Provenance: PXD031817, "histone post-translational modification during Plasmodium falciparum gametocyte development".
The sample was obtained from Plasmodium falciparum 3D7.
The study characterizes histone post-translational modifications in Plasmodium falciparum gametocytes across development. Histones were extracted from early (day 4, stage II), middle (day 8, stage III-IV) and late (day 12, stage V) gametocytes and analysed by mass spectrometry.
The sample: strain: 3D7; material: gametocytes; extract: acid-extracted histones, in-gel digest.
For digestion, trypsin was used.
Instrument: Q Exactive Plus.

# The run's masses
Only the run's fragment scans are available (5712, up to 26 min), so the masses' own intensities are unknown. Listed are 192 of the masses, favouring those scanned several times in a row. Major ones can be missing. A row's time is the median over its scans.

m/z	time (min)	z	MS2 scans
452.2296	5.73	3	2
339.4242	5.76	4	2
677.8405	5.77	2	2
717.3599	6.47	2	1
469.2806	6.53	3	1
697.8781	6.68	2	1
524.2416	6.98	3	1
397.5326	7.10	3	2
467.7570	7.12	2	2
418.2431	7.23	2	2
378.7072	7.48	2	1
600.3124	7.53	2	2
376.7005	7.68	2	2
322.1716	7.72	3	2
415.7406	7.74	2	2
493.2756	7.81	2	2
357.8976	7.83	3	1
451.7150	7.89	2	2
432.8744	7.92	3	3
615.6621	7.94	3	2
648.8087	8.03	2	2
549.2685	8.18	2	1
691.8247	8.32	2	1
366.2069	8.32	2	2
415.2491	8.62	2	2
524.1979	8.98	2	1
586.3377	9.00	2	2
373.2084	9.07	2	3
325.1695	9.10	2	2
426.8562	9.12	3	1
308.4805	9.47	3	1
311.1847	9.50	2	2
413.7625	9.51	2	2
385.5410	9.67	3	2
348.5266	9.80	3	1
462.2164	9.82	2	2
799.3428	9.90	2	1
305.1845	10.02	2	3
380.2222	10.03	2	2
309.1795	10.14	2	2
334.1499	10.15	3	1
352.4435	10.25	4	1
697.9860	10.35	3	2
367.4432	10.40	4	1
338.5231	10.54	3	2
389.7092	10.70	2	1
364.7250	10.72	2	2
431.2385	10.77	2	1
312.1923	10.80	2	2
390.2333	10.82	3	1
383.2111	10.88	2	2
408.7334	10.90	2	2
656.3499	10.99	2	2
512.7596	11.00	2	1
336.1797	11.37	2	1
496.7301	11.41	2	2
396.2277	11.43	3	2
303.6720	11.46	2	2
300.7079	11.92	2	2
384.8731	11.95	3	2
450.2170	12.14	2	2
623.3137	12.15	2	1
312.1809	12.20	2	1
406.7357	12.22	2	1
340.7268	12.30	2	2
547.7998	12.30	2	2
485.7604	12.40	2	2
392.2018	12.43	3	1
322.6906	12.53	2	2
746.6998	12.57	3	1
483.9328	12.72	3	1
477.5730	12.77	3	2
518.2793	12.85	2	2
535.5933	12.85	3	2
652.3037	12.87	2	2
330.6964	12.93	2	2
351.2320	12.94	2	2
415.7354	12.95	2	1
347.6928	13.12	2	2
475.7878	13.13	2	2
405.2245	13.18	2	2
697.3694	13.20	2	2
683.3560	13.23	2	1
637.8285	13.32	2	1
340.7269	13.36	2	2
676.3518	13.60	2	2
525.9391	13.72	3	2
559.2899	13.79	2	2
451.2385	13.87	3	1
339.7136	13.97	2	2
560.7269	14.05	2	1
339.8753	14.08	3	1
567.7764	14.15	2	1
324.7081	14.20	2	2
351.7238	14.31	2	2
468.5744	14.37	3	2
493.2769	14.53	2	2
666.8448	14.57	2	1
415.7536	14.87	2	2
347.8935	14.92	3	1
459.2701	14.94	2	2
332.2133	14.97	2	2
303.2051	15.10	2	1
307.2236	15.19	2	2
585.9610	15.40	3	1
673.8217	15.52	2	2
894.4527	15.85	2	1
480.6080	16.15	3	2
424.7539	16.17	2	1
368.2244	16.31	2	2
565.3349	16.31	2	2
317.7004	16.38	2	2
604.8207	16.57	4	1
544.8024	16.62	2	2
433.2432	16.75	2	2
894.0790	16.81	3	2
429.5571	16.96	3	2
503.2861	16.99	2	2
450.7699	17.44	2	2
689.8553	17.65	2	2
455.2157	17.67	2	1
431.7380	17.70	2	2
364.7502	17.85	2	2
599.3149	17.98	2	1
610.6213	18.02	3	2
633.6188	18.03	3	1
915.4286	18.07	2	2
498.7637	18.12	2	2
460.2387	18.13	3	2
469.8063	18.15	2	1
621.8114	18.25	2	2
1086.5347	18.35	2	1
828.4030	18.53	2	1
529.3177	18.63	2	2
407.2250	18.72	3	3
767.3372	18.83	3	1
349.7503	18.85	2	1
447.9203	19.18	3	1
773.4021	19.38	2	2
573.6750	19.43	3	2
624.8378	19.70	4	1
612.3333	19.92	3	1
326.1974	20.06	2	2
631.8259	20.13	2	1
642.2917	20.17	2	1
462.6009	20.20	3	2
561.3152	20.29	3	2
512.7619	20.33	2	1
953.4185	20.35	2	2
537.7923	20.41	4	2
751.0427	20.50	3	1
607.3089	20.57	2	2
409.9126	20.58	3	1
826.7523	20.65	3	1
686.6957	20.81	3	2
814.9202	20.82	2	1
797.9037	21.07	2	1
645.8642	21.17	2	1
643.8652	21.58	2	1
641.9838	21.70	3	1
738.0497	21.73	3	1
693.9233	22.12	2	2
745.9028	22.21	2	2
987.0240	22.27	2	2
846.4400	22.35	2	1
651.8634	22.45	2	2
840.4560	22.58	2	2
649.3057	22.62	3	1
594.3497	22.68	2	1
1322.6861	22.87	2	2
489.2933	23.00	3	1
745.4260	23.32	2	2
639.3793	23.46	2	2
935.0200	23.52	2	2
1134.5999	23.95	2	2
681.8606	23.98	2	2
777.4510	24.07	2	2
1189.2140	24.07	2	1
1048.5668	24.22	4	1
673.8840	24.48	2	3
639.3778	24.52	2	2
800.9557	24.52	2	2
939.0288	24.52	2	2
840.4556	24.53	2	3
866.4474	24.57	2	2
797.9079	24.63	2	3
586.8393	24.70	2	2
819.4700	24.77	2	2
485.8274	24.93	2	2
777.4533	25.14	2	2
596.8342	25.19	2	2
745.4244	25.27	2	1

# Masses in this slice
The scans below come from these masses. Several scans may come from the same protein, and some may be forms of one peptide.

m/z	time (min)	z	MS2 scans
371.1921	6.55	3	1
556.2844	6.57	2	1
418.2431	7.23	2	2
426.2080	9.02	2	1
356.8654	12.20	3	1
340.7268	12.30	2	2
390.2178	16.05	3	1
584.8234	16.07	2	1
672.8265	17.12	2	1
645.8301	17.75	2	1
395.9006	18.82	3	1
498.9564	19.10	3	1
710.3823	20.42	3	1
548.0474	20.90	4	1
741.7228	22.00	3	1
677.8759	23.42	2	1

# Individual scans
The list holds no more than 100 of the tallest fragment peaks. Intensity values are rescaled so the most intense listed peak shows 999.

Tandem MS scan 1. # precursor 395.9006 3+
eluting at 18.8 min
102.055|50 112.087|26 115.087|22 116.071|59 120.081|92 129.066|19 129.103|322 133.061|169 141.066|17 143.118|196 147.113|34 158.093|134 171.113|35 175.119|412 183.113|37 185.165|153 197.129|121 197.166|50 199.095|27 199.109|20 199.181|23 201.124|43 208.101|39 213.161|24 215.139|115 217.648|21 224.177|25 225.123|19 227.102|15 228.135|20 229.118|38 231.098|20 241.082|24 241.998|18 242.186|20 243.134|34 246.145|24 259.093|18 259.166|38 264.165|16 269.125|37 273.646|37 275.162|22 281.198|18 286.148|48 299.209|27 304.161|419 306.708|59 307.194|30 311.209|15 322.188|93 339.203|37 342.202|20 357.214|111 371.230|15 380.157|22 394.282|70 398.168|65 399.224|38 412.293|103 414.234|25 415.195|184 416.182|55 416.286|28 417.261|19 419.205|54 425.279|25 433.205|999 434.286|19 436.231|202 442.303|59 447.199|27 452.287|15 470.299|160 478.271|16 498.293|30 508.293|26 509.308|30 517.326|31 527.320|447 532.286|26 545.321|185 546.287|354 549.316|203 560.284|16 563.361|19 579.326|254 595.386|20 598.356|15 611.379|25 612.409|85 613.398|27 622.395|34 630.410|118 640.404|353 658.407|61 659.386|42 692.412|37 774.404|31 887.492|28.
Matches:
#1 GIKLDIIEER (prob. 0.99)
Protein: 40S ribosomal protein S4 (PF3D7_1105400, Q8IIU8)
Fragment assignments: {"y3": 433.205, "b5": 527.320, "y2": 304.161, "y1": 175.119, "y4": 546.287, "b6": 640.404, "a2": 143.118, "y3-18": 415.195, "internal-IKLD": 470.299, "y1-17": 158.093, "internal-IE-28": 215.139, "internal-KLD": 357.214, "b4": 412.293, "a6": 612.409, "b4-18": 394.282, "y3-17": 416.182, "Imm-E": 102.055, "y2-18": 286.148, "internal-LD-28": 201.124, "y3-18^2": 208.101, "internal-LD": 229.118, "y4^2": 273.646, "b2": 171.113, "internal-IE": 243.134, "b6-18": 622.395, "y6": 774.404, "b5-18": 509.308, "y7": 887.492, "b3": 299.209, "Imm-R-17": 112.087, "y8^2": 508.293, "internal-EE-18": 241.082, "internal-LDI": 342.202, "internal-IK": 242.186, "internal-EE-28": 231.098, "internal-IE-18": 225.123, "internal-EE": 259.093, "b3-18": 281.198, "b5^2": 264.165}

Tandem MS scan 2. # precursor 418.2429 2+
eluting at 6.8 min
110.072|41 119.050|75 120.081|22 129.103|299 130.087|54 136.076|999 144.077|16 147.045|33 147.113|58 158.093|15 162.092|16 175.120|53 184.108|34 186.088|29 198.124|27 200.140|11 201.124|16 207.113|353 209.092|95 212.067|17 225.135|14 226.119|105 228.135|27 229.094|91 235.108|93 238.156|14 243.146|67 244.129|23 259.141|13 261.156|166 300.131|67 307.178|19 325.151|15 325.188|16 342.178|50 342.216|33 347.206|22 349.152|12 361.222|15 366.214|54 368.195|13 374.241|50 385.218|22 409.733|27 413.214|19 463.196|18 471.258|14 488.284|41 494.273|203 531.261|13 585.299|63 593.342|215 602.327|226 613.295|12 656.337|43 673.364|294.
Matches:
#1 NKVFATR (prob. 0.99)
Protein: 40S ribosomal protein S4 (PF3D7_1105400, Q8IIU8)
Fragment assignments: {"y5": 593.342, "y4": 494.273, "b2-17": 226.119, "b2": 243.146, "y1": 175.120, "b3": 342.216, "parent-17^2": 409.733, "y3": 347.206, "Imm-F": 120.081, "b3-17": 325.188, "y6^2": 361.222, "y1-17": 158.093, "b2-18": 225.135, "y2-17": 259.141}

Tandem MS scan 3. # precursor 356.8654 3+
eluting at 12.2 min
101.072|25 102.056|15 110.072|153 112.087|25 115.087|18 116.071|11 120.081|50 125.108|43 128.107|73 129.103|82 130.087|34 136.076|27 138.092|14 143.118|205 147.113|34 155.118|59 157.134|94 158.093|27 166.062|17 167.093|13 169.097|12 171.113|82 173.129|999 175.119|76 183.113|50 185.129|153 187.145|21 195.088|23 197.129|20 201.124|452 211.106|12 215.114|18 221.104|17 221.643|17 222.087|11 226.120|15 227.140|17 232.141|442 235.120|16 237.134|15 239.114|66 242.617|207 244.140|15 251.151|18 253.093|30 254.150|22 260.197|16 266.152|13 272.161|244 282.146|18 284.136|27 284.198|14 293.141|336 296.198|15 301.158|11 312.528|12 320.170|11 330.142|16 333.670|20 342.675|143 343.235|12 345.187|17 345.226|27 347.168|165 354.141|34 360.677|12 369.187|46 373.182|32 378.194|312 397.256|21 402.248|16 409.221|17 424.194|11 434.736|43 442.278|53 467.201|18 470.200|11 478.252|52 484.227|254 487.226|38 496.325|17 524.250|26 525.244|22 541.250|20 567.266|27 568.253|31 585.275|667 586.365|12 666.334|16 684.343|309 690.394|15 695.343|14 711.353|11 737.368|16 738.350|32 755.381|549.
Matches:
#1 LSIAVTHDGR (prob. 0.99)
Protein: 40S ribosomal protein S4 (PF3D7_1105400, Q8IIU8)
Fragment assignments: {"a2": 173.129, "y5": 585.275, "y7": 755.381, "b2": 201.124, "y2": 232.141, "y5^2": 293.141, "y7^2": 378.194, "y6": 684.343, "y4": 484.227, "internal-SIA": 272.161, "y4^2": 242.617, "internal-AV-28": 143.118, "y3": 347.168, "Imm-H": 110.072, "internal-IA": 185.129, "y6^2": 342.675, "internal-IA-28": 157.134, "internal-AV": 171.113, "y1": 175.119, "internal-TH": 239.114, "y9^2": 478.252, "b2-18": 183.113, "y7-18^2": 369.187, "y8^2": 434.736, "internal-THD": 354.141, "y7-17": 738.350, "y5-17": 568.253, "internal-HD": 253.093, "y1-17": 158.093, "y5-18": 567.266, "y5-18^2": 284.136, "Imm-R-17": 112.087, "internal-SIA-18": 254.150, "y6-18^2": 333.670, "y4-17": 467.201, "y2-17": 215.114, "internal-AVTH": 409.221, "internal-TH-18": 221.104, "y7-18": 737.368, "y6-18": 666.334, "y3-17": 330.142, "b3-18": 296.198, "internal-IAV": 284.198}

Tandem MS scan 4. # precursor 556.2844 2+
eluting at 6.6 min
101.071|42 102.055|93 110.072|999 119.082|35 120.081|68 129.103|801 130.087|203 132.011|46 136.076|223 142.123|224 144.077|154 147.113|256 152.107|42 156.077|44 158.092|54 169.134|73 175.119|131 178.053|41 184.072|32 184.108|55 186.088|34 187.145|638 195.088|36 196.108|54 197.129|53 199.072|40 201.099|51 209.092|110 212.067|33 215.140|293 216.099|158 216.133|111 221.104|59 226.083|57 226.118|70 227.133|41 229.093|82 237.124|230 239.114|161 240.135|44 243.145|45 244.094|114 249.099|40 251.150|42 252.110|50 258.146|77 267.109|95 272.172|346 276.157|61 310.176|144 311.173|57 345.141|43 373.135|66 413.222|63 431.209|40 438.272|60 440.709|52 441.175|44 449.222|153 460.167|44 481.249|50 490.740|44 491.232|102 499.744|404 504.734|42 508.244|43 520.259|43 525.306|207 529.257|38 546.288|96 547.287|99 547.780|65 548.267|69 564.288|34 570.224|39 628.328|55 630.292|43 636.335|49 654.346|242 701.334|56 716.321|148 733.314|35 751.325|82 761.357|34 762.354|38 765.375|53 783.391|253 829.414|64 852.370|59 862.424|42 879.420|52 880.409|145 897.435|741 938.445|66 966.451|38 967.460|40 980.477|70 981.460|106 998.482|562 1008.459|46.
Matches:
#1 ITNEESKYK (prob. 0.99)
Protein: 40S ribosomal protein S4 (PF3D7_1105400, Q8IIU8)
Fragment assignments: {"y1-18": 129.103, "y7": 897.435, "a2": 187.145, "y8": 998.482, "y8^2": 499.744, "b2": 215.140, "y1": 147.113, "y6": 783.391, "y5": 654.346, "Imm-Y": 136.076, "y4": 525.306, "y1-17": 130.087, "internal-TN": 216.099, "y7^2": 449.222, "y7-17": 880.409, "y2": 310.176, "internal-NE": 244.094, "internal-SK": 216.133, "y8-17": 981.460, "y8-17^2": 491.232, "parent-18^2": 547.287, "Imm-E": 102.055, "y8-18": 980.477, "internal-NEE": 373.135, "y3": 438.272, "internal-NE-18": 226.083, "b3-18": 311.173, "y6-18": 765.375, "b2-18": 197.129, "y7-17^2": 440.709, "y7-18": 879.420, "y5-18": 636.335, "y8-18^2": 490.740, "internal-NEES": 460.167, "internal-ESKY": 508.244, "internal-TNE": 345.141}

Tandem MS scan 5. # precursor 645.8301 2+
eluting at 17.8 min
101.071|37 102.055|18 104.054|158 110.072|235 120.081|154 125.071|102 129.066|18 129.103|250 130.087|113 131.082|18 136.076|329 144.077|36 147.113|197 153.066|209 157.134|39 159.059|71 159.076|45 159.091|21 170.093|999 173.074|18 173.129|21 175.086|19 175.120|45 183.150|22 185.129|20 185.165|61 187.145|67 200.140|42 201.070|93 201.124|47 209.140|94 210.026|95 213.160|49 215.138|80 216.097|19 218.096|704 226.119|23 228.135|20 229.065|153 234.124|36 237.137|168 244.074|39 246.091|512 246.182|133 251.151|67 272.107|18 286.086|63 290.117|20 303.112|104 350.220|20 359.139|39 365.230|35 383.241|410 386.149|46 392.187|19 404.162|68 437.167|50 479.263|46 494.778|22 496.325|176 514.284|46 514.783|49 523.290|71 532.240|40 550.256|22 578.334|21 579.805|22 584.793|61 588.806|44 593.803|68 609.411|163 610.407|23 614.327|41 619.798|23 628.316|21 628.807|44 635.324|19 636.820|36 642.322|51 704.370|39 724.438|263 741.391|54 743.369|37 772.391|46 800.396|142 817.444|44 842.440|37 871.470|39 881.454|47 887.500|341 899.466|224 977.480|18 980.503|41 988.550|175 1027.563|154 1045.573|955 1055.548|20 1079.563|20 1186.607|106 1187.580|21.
Matches:
#1 NMGTYDIIHVK (prob. 0.99)
Protein: 40S ribosomal protein S4 (PF3D7_1105400, Q8IIU8)
Fragment assignments: {"y9": 1045.573, "a2": 218.096, "b2": 246.091, "y3": 383.241, "y7": 887.500, "Imm-Y": 136.076, "y6": 724.438, "y1-18": 129.103, "Imm-H": 110.072, "y1": 147.113, "y4": 496.325, "y8": 988.550, "internal-HV": 237.137, "y5": 609.411, "Imm-M": 104.054, "y9-18": 1027.563, "b2-17": 229.065, "y2": 246.182, "y1-17": 130.087, "b3": 303.112, "internal-HV-28": 209.140, "y9^2": 523.290, "b4": 404.162, "internal-IH": 251.151, "b3-17": 286.086, "internal-GTYD": 437.167, "y9-18^2+i": 514.783, "b4-18": 386.149, "internal-DIIH": 479.263, "y9-18^2": 514.284, "internal-GT": 159.076, "y10^2": 588.806, "parent-18^2": 636.820, "y3-18": 365.230, "y8^2": 494.778, "y10-18^2": 579.805, "internal-IHV": 350.220, "internal-MGT": 290.117, "internal-MGT-18": 272.107, "internal-GT-28": 131.082}

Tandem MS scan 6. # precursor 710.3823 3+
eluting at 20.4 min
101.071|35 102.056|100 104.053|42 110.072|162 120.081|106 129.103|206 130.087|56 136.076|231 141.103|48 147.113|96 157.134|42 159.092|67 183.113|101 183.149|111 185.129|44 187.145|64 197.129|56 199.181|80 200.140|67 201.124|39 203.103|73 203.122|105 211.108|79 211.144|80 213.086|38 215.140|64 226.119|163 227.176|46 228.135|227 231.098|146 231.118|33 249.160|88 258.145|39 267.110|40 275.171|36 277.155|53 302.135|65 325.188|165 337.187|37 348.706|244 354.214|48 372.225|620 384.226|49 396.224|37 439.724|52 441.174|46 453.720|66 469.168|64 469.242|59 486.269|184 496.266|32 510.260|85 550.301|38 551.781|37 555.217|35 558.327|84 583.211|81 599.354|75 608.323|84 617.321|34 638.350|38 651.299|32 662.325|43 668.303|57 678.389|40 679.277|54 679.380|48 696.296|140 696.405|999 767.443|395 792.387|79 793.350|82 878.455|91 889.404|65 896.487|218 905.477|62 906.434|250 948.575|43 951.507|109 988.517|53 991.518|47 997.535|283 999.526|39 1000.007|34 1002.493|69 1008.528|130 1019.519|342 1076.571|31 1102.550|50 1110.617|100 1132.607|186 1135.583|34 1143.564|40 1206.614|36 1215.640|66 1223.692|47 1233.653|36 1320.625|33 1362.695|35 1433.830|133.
Matches:
#1 INSDEHPILLTEAPLNPQK (prob. 0.99)
Protein: Actin-related protein (PF3D7_0103800, Q8I2A2)
Fragment assignments: {"y6": 696.405, "y3": 372.225, "y7": 767.443, "b9": 1019.519, "y9": 997.535, "b8": 906.434, "y6^2": 348.706, "b2": 228.135, "y8": 896.487, "y1-18": 129.103, "b10": 1132.607, "y4": 486.269, "internal-PLN": 325.188, "internal-PQ": 226.119, "Imm-H": 110.072, "internal-TE": 231.098, "b6": 696.296, "y13": 1433.830, "y18^2": 1008.528, "internal-PI-28": 183.149, "y17^2": 951.507, "y10": 1110.617, "Imm-E": 102.056, "y1": 147.113, "b9^2": 510.260, "b11-18^2": 608.323, "b7": 793.350, "internal-IL-28": 199.181, "internal-PI": 211.144, "b2-17": 211.108, "y5": 599.354, "internal-TE-28": 203.103, "b9-17": 1002.493, "a2": 200.140, "b11-18": 1215.640, "b8^2": 453.720, "b8-17": 889.404, "internal-TEA": 302.135, "internal-LT-28": 187.145, "internal-SDEH": 469.168, "internal-LT": 215.140, "y4-17": 469.242, "a6": 668.303, "y1-17": 130.087, "internal-LT-18": 197.129, "b6-17": 679.277, "y7^2": 384.226, "y3-18": 354.214, "y6-17": 679.380, "y11": 1223.692, "a9": 991.518, "internal-IL": 227.176, "internal-EH": 267.110, "y2-17": 258.145, "y18-18^2": 999.526, "internal-TE-18": 213.086, "internal-PLNPQ": 550.301, "internal-APLN": 396.224, "b11": 1233.653, "y2": 275.171, "b12": 1362.695, "Imm-Q": 101.071, "y18-17^2": 1000.007}

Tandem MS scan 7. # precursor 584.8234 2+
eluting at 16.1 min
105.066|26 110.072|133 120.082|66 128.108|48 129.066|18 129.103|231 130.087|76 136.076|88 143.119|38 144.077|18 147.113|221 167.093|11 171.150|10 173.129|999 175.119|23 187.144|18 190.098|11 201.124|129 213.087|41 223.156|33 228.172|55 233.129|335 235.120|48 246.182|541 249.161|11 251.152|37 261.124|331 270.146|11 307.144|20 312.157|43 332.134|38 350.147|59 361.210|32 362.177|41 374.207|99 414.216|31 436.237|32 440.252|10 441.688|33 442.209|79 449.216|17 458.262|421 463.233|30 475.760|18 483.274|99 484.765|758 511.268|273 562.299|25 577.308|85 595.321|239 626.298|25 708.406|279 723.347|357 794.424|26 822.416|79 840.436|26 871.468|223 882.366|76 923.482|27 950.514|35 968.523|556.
Matches:
#1 SIPYIHPDVK (prob. 0.99)
Protein: 40S ribosomal protein S4 (PF3D7_1105400, Q8IIU8)
Fragment assignments: {"a2": 173.129, "y8^2": 484.765, "y8": 968.523, "y2": 246.182, "y4": 458.262, "internal-PYIHPD": 723.347, "internal-PY-28": 233.129, "internal-PY": 261.124, "y6": 708.406, "internal-PYIH": 511.268, "y5": 595.321, "y1-18": 129.103, "y7": 871.468, "y1": 147.113, "Imm-H": 110.072, "b2": 201.124, "internal-IPY": 374.207, "Imm-Y": 136.076, "y5-18": 577.308, "y1-17": 130.087, "internal-HPD": 350.147, "y2-18": 228.172, "internal-HP": 235.120, "internal-PDV": 312.157, "internal-PD": 213.087, "internal-IH": 251.152, "y8-18": 950.514, "internal-IH-28": 223.156, "y7^2": 436.237, "y3": 361.210, "internal-YIH": 414.216, "internal-IHPD": 463.233, "y8-18^2": 475.760, "internal-HPDV": 449.216, "y4-18": 440.252}

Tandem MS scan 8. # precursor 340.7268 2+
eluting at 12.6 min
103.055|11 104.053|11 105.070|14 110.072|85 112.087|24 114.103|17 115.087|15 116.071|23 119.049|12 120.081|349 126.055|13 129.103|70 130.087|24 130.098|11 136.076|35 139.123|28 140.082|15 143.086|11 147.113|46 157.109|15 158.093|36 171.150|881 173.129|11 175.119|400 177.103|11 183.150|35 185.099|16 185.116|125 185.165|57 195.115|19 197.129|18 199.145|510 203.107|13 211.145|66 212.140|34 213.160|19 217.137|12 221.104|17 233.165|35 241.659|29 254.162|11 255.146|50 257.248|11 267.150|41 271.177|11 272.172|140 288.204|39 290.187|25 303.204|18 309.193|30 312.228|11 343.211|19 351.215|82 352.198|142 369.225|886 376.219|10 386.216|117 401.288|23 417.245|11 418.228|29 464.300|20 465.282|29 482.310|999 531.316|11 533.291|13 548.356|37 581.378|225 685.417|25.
Matches: no confident match

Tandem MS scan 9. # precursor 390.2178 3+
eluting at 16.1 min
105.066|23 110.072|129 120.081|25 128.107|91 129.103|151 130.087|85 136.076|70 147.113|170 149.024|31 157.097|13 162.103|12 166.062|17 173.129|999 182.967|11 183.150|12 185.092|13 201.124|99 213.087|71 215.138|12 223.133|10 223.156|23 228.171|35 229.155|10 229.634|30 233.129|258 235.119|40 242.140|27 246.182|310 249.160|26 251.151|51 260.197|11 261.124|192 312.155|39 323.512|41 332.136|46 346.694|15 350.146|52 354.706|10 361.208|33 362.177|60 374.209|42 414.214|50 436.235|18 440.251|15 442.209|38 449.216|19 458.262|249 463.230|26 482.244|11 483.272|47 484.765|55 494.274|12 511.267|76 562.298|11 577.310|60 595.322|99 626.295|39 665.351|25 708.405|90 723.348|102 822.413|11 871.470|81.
Same neutral mass as scan 7, at another charge and at about the same time. The peaks in common include scan 7's y2, y3, y4, y5, y6, y7, y7^2 and y8^2.
Matches:
#1 SIPYIHPDVK (prob. 0.99)
Protein: 40S ribosomal protein S4 (PF3D7_1105400, Q8IIU8)
Fragment assignments: {"a2": 173.129, "y2": 246.182, "internal-PY-28": 233.129, "y4": 458.262, "internal-PY": 261.124, "y1": 147.113, "y1-18": 129.103, "Imm-H": 110.072, "internal-PYIHPD": 723.348, "y5": 595.322, "b2": 201.124, "y6": 708.405, "y1-17": 130.087, "y7": 871.470, "internal-PYIH": 511.267, "internal-PD": 213.087, "Imm-Y": 136.076, "y5-18": 577.310, "y8^2": 484.765, "internal-HPD": 350.146, "internal-IH": 251.151, "internal-YIH": 414.214, "internal-IPY": 374.209, "y8^3": 323.512, "internal-HP": 235.119, "internal-PDV": 312.155, "y2-18": 228.171, "y3": 361.208, "y4^2": 229.634, "internal-IHPD": 463.230, "internal-IH-28": 223.156, "internal-HPDV": 449.216, "y7^2": 436.235, "y4-18": 440.251, "internal-PD-28": 185.092, "y2-17": 229.155, "y6^2": 354.706}

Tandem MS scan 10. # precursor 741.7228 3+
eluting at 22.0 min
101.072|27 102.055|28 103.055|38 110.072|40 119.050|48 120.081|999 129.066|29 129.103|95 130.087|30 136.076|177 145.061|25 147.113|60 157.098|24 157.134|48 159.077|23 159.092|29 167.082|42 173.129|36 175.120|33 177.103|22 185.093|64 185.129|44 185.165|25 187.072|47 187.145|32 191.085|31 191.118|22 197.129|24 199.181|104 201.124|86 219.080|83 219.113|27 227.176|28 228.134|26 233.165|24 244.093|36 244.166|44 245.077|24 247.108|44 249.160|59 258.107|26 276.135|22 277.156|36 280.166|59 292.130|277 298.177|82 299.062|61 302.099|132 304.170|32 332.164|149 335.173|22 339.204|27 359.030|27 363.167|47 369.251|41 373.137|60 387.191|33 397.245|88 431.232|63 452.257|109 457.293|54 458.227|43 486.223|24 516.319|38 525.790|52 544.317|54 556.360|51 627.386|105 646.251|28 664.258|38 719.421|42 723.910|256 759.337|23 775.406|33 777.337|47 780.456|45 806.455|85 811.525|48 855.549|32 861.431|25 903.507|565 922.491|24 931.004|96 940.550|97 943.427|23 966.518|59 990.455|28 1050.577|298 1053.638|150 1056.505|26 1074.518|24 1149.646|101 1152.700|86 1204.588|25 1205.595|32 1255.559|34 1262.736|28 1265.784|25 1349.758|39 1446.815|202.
Matches:
#1 SGFAGEDIPSLVFPSYVGRPK (prob. 0.99)
Protein: Actin-related protein (PF3D7_0103800, Q8I2A2)
Fragment assignments: {"Imm-F": 120.081, "y8": 903.507, "y9": 1050.577, "b3": 292.130, "y13^2": 723.910, "y13": 1446.815, "Imm-Y": 136.076, "internal-FPS": 332.164, "internal-GED": 302.099, "y8^2": 452.257, "y10": 1149.646, "y17^2": 931.004, "y1-18": 129.103, "internal-PSLV": 397.245, "internal-SL": 201.124, "y7": 806.455, "internal-IPS": 298.177, "internal-PS": 185.093, "internal-VFPS": 431.232, "internal-AGED": 373.137, "y1": 147.113, "y18^2": 966.518, "internal-IPS-18": 280.166, "y4": 457.293, "internal-PSLVF": 544.317, "y9^2": 525.790, "y5": 556.360, "internal-GE": 187.072, "b4": 363.167, "b8": 777.337, "y14^2": 780.456, "y2": 244.166, "internal-PS-18": 167.082, "y6": 719.421, "y12": 1349.758, "b7": 664.258, "internal-SL-28": 173.129, "y1-17": 130.087, "internal-AG": 129.066, "Imm-E": 102.055, "b7-18": 646.251, "y11": 1262.736, "internal-AG-28": 101.072, "internal-FA": 219.113, "internal-AGE": 258.107, "b11-18": 1056.505, "b2": 145.061, "b11": 1074.518, "internal-ED": 245.077, "internal-VG": 157.098, "y17-17^2": 922.491, "b8-18": 759.337, "internal-GE-28": 159.077, "b10-18": 943.427, "internal-FA-28": 191.118, "a4": 335.173, "internal-GFA": 276.135}

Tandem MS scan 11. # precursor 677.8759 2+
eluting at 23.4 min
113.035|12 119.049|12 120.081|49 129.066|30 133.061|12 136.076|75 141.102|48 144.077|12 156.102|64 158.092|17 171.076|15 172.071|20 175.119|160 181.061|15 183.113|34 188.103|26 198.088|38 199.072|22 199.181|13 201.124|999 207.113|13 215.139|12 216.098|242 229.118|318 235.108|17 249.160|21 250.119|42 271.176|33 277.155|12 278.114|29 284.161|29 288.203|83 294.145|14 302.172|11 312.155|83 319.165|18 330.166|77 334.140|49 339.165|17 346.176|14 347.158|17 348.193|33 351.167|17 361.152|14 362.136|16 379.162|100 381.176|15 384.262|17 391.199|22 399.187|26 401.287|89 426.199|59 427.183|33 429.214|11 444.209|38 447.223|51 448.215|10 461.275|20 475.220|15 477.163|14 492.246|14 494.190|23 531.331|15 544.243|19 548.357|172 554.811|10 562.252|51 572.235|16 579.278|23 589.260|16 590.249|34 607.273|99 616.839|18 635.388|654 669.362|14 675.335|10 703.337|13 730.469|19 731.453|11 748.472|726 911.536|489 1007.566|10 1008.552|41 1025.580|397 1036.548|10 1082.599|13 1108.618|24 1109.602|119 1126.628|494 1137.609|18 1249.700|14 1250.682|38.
Matches:
#1 DITNYLSFLLR (prob. 0.99)
Protein: Actin-related protein (PF3D7_0103800, Q8I2A2)
Fragment assignments: {"a2": 201.124, "y6": 748.472, "y5": 635.388, "y9": 1126.628, "y7": 911.536, "y8": 1025.580, "b2": 229.118, "internal-TN": 216.098, "y4": 548.357, "y1": 175.119, "y9-17": 1109.602, "internal-TNY": 379.162, "b5": 607.273, "y3": 401.287, "y2": 288.203, "b3-18": 312.155, "b3": 330.166, "Imm-Y": 136.076, "b4-18": 426.199, "Imm-F": 120.081, "internal-NY-28": 250.119, "y8-17": 1008.552, "internal-TN-18": 198.088, "b4": 444.209, "b5-17": 590.249, "y2-17": 271.176, "internal-LSF": 348.193, "b4-17": 427.183, "internal-NY": 278.114, "internal-TN-28": 188.103, "y9-18": 1108.618, "a5": 579.278, "internal-NYL": 391.199, "internal-YL-28": 249.160, "internal-LSFL": 461.275, "y3-17": 384.262, "y1-17": 158.092, "internal-SF": 235.108, "b5-18": 589.260, "y4-17": 531.331, "parent-17^2": 669.362, "internal-ITNY": 492.246, "internal-TNY-18": 361.152, "internal-SF-28": 207.113, "b6-17": 703.337, "internal-IT": 215.139, "internal-YL": 277.155, "a3": 302.172, "y9-18^2": 554.811, "y8-18": 1007.566}

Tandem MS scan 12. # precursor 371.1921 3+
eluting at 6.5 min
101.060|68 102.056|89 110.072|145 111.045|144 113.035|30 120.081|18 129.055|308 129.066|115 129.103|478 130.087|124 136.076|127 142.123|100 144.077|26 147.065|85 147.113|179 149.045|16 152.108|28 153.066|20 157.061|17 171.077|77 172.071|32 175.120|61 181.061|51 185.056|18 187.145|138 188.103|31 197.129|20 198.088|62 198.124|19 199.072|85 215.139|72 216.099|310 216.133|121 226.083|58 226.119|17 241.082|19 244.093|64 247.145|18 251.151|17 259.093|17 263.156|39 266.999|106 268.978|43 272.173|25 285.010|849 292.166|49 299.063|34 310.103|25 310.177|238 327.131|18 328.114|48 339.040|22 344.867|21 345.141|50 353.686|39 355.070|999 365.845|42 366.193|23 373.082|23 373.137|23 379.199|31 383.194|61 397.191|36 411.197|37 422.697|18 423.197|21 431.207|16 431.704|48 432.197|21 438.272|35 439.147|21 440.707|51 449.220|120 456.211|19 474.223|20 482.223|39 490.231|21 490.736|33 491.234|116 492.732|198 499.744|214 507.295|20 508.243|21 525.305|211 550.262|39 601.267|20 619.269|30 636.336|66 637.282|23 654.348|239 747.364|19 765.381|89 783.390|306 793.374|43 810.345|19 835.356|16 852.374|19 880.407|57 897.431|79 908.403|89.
Same neutral mass as scan 4, in a different charge state and at about the same time. Recurring here: scan 4's y2, y3, y4, y5, y6, y7, y7^2 and y8^2.
Matches:
#1 ITNEESKYK (prob. 0.99)
Protein: 40S ribosomal protein S4 (PF3D7_1105400, Q8IIU8)
Fragment assignments: {"y1-18": 129.103, "y6": 783.390, "y5": 654.348, "y2": 310.177, "y8^2": 499.744, "y4": 525.305, "y1": 147.113, "a2": 187.145, "Imm-Y": 136.076, "y1-17": 130.087, "y7^2": 449.220, "y8-17^2": 491.234, "y6-18": 765.381, "Imm-E": 102.056, "y7": 897.431, "b2": 215.139, "y5-18": 636.336, "y6-18^2": 383.194, "y7-17": 880.407, "y7-17^2": 440.707, "internal-TNE": 345.141, "y2-18": 292.166, "y4^2": 263.156, "y3": 438.272, "y8-18^2": 490.736, "internal-SKY": 379.199, "internal-NEE": 373.137, "internal-ESKY": 508.243, "b2-18": 197.129, "internal-EESK": 474.223, "y4-18": 507.295, "internal-TNE-18": 327.131}

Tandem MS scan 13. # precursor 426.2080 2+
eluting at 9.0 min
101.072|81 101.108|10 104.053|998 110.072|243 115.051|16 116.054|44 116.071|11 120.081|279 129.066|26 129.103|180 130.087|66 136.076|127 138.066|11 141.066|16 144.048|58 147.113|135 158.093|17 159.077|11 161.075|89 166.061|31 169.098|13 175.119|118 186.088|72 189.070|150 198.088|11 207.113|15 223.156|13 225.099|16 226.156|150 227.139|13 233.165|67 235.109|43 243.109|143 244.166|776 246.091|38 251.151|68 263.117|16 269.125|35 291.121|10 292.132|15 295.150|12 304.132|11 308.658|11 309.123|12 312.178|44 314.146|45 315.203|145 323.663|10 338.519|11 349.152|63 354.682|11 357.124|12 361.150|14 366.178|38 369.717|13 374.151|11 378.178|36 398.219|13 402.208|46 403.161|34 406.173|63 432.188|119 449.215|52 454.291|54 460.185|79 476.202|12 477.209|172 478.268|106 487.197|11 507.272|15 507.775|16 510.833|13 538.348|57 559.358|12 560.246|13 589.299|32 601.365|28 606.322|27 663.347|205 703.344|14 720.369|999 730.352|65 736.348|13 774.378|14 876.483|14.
Matches:
#1 MGGQYAPK (prob. 0.99)
Protein: 40S ribosomal protein S4 (PF3D7_1105400, Q8IIU8)
Fragment assignments: {"y7": 720.369, "Imm-M": 104.053, "y2": 244.166, "y6": 663.347, "y1-18": 129.103, "y2-18": 226.156, "b2": 189.070, "y3": 315.203, "internal-GGQ": 243.109, "y1": 147.113, "Imm-Y": 136.076, "y4": 478.268, "a2": 161.075, "Imm-Q": 101.072, "internal-GQ": 186.088, "y1-17": 130.087, "internal-GGQY": 406.173, "internal-GQY": 349.152, "internal-YA": 235.109, "b3": 246.091, "y5-17": 589.299, "y5": 606.322, "internal-GQ-28": 158.093, "internal-GG": 115.051, "internal-QY": 292.132, "internal-YA-28": 207.113, "y7-17": 703.344, "y2-17": 227.139, "internal-AP": 169.098, "b4-17": 357.124, "y5-17^2": 295.150, "b4": 374.151, "Imm-K": 101.108, "y6-17^2": 323.663}
Probably co-isolated: FLHSNHILHR [z=3] - y1 175.119, y2 312.178, b3 398.219, y4 538.348, b6 736.348, y7 876.483

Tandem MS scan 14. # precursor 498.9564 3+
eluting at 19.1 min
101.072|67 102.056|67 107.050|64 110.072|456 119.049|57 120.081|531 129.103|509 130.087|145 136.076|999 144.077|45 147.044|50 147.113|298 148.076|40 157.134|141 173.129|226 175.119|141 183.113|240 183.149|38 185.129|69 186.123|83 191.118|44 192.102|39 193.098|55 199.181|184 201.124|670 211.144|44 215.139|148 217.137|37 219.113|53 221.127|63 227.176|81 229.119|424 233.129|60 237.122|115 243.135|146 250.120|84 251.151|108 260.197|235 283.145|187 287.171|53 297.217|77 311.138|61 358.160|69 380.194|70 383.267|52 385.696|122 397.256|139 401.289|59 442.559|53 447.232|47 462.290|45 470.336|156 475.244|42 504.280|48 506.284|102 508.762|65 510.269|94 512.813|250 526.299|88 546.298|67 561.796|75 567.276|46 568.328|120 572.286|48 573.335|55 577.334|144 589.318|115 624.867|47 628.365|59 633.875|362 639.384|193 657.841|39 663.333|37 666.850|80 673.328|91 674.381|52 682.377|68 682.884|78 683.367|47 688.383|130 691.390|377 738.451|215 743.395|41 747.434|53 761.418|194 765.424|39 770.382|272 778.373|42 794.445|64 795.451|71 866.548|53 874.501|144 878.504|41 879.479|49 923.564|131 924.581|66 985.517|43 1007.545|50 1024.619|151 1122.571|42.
Matches:
#1 LDLETGKVLEHLK (prob. 0.99)
Protein: 40S ribosomal protein S4 (PF3D7_1105400, Q8IIU8)
Fragment assignments: {"a2": 201.124, "y1-18": 129.103, "Imm-H": 110.072, "b2": 229.119, "y12^2": 691.390, "y11^2": 633.875, "y1": 147.113, "y9^2": 512.813, "y2": 260.197, "y6": 738.451, "y5": 639.384, "y9": 1024.619, "y1-17": 130.087, "y10^2": 577.334, "y3": 397.256, "y8": 923.564, "y10-18^2": 568.328, "y4": 526.299, "y12-18^2+i": 682.884, "internal-LEH": 380.194, "internal-DLE": 358.160, "y12-18^2": 682.377, "Imm-E": 102.056, "internal-TGK": 287.171, "y7": 866.548, "y11-18^2": 624.867, "y8^2": 462.290}

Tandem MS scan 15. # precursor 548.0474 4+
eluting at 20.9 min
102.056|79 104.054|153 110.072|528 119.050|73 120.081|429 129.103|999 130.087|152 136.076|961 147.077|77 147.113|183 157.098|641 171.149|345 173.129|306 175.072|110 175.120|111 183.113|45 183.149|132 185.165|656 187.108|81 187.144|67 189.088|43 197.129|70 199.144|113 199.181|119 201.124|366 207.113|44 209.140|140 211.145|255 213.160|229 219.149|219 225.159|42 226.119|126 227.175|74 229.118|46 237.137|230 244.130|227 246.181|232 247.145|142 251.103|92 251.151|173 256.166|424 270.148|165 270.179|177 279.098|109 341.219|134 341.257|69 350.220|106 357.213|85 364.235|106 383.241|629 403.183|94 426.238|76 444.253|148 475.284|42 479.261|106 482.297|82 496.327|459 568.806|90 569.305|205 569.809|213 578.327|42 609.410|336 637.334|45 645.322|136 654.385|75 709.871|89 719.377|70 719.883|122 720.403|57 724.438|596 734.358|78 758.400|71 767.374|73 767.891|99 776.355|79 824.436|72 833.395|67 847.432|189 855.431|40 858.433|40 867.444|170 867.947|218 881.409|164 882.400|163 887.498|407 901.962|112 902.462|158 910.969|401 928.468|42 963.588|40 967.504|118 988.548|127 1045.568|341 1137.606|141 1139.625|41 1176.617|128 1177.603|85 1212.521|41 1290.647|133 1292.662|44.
Compared with scan 5, this peptide measures about 898.51 Da heavier. The peaks in common include scan 5's y2, y3, y4, y5, y6, y7, y8 and y9.
Matches:
#1 VGVISSIDKNMGTYDIIHVK (prob. 0.99)
Protein: 40S ribosomal protein S4 (PF3D7_1105400, Q8IIU8)
Fragment assignments: {"a2": 129.103, "Imm-Y": 136.076, "internal-VI-28": 185.165, "b2": 157.098, "y3": 383.241, "y6": 724.438, "Imm-H": 110.072, "y4": 496.327, "b3": 256.166, "y7": 887.498, "y16^2": 910.969, "internal-IS": 201.124, "y9": 1045.568, "y5": 609.410, "internal-IS-28": 173.129, "y2": 246.181, "internal-HV": 237.137, "internal-VI": 213.160, "internal-DK": 244.130, "y15^2+i": 867.947, "b16^2": 847.432, "y1": 147.113, "internal-GVI": 270.179, "internal-IH": 251.151, "y15^2": 867.444, "y16-17^2": 902.462, "Imm-M": 104.054, "y1-17": 130.087, "y7^2": 444.253, "internal-HV-28": 209.140, "y11": 1290.647, "y10": 1176.617, "y8": 988.548, "internal-II-28": 199.181, "y17^2": 967.504, "y16-18^2": 901.962, "internal-SS": 175.072, "internal-YD": 279.098, "internal-DIIH": 479.261, "internal-IIH": 364.235, "internal-IHV": 350.220, "internal-SSID": 403.183, "internal-YD-28": 251.103, "y12^2": 709.871, "internal-IDK": 357.213, "internal-SS-28": 147.077, "internal-II": 227.175, "internal-ID": 229.118, "internal-IS-18": 183.113, "y15-18^2": 858.433}

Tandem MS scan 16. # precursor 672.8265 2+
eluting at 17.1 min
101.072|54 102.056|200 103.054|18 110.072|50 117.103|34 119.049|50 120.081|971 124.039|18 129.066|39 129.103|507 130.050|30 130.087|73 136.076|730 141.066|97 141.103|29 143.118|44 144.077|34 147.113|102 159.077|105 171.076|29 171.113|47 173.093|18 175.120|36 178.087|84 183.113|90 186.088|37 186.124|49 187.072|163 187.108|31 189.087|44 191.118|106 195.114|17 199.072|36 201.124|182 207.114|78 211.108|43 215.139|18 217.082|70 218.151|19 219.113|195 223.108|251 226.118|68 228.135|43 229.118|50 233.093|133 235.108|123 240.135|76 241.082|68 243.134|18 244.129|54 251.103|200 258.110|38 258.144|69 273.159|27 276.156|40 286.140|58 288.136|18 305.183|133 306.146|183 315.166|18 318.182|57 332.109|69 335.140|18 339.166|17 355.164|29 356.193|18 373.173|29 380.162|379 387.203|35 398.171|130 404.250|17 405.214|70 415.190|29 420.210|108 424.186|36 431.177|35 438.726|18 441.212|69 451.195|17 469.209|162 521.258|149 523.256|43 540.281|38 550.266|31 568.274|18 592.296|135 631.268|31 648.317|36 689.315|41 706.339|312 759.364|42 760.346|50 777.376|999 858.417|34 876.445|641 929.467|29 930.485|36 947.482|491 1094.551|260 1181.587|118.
Matches:
#1 YSFAVANATDSAK (prob. 0.99)
Protein: Haloacid dehalogenase-like hydrolase, putative (PF3D7_1226300, Q8I5F4)
Fragment assignments: {"y8": 777.376, "Imm-F": 120.081, "Imm-Y": 136.076, "y9": 876.445, "y1-18": 129.103, "y10": 947.482, "b3-18": 380.162, "y7": 706.339, "y11": 1094.551, "a2": 223.108, "b2": 251.103, "internal-FA": 219.113, "internal-SFA": 306.146, "y2-17": 201.124, "b4": 469.209, "y5": 521.258, "y6": 592.296, "y3": 305.183, "b2-18": 233.093, "b3": 398.171, "internal-SF": 235.108, "y12": 1181.587, "y4": 420.210, "internal-FA-28": 191.118, "internal-SA": 159.077, "y1": 147.113, "internal-SA-18": 141.066, "internal-SF-28": 207.114, "y1-17": 130.087, "internal-SFAV": 405.214, "internal-TD": 217.082, "a4": 441.212, "internal-FAV": 318.182, "y8-17": 760.346, "internal-AV": 171.113, "internal-TD-28": 189.087, "internal-AV-28": 143.118, "y8-18": 759.364, "y7-17": 689.315, "a5": 540.281, "internal-AN": 186.088, "internal-TD-18": 199.072, "b5-18": 550.266, "y10-18": 929.467, "y2": 218.151, "b5": 568.274, "y6-17^2": 288.136, "internal-AVAN": 356.193, "internal-AT": 173.093, "y9^2": 438.726, "b4-18": 451.195}

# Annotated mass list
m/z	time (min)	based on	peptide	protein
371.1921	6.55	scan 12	ITNEESKYK	40S ribosomal protein S4 (Q8IIU8)
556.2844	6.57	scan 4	ITNEESKYK	40S ribosomal protein S4 (Q8IIU8)
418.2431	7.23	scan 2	NKVFATR	40S ribosomal protein S4 (Q8IIU8)
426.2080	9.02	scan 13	MGGQYAPK	40S ribosomal protein S4 (Q8IIU8)
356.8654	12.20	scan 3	LSIAVTHDGR	40S ribosomal protein S4 (Q8IIU8)
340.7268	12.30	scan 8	unassigned	-
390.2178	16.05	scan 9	SIPYIHPDVK	40S ribosomal protein S4 (Q8IIU8)
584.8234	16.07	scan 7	SIPYIHPDVK	40S ribosomal protein S4 (Q8IIU8)
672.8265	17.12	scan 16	YSFAVANATDSAK	Haloacid dehalogenase-like hydrolase, putative (Q8I5F4)
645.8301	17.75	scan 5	NMGTYDIIHVK	40S ribosomal protein S4 (Q8IIU8)
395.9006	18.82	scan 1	GIKLDIIEER	40S ribosomal protein S4 (Q8IIU8)
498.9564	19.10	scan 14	LDLETGKVLEHLK	40S ribosomal protein S4 (Q8IIU8)
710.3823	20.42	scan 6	INSDEHPILLTEAPLNPQK	Actin-related protein (Q8I2A2)
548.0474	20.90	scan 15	VGVISSIDKNMGTYDIIHVK	40S ribosomal protein S4 (Q8IIU8)
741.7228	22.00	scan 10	SGFAGEDIPSLVFPSYVGRPK	Actin-related protein (Q8I2A2)
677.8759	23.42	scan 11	DITNYLSFLLR	Actin-related protein (Q8I2A2)

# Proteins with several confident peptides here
- Scans 1, 2, 3, 4, 5, 7, 9, 12, 13, 14 and 15: 9 peptides of 40S ribosomal protein S4 (PF3D7_1105400, Q8IIU8). These scans cover residues 23-30, 114-122, 136-155, 162-174, 192-211, 215-221 and 243-252 of its 261 residues.
- Scans 6, 10 and 11: 3 peptides of Actin-related protein (PF3D7_0103800, Q8I2A2). These scans cover residues 26-46, 102-120 and 190-200 of its 380 residues.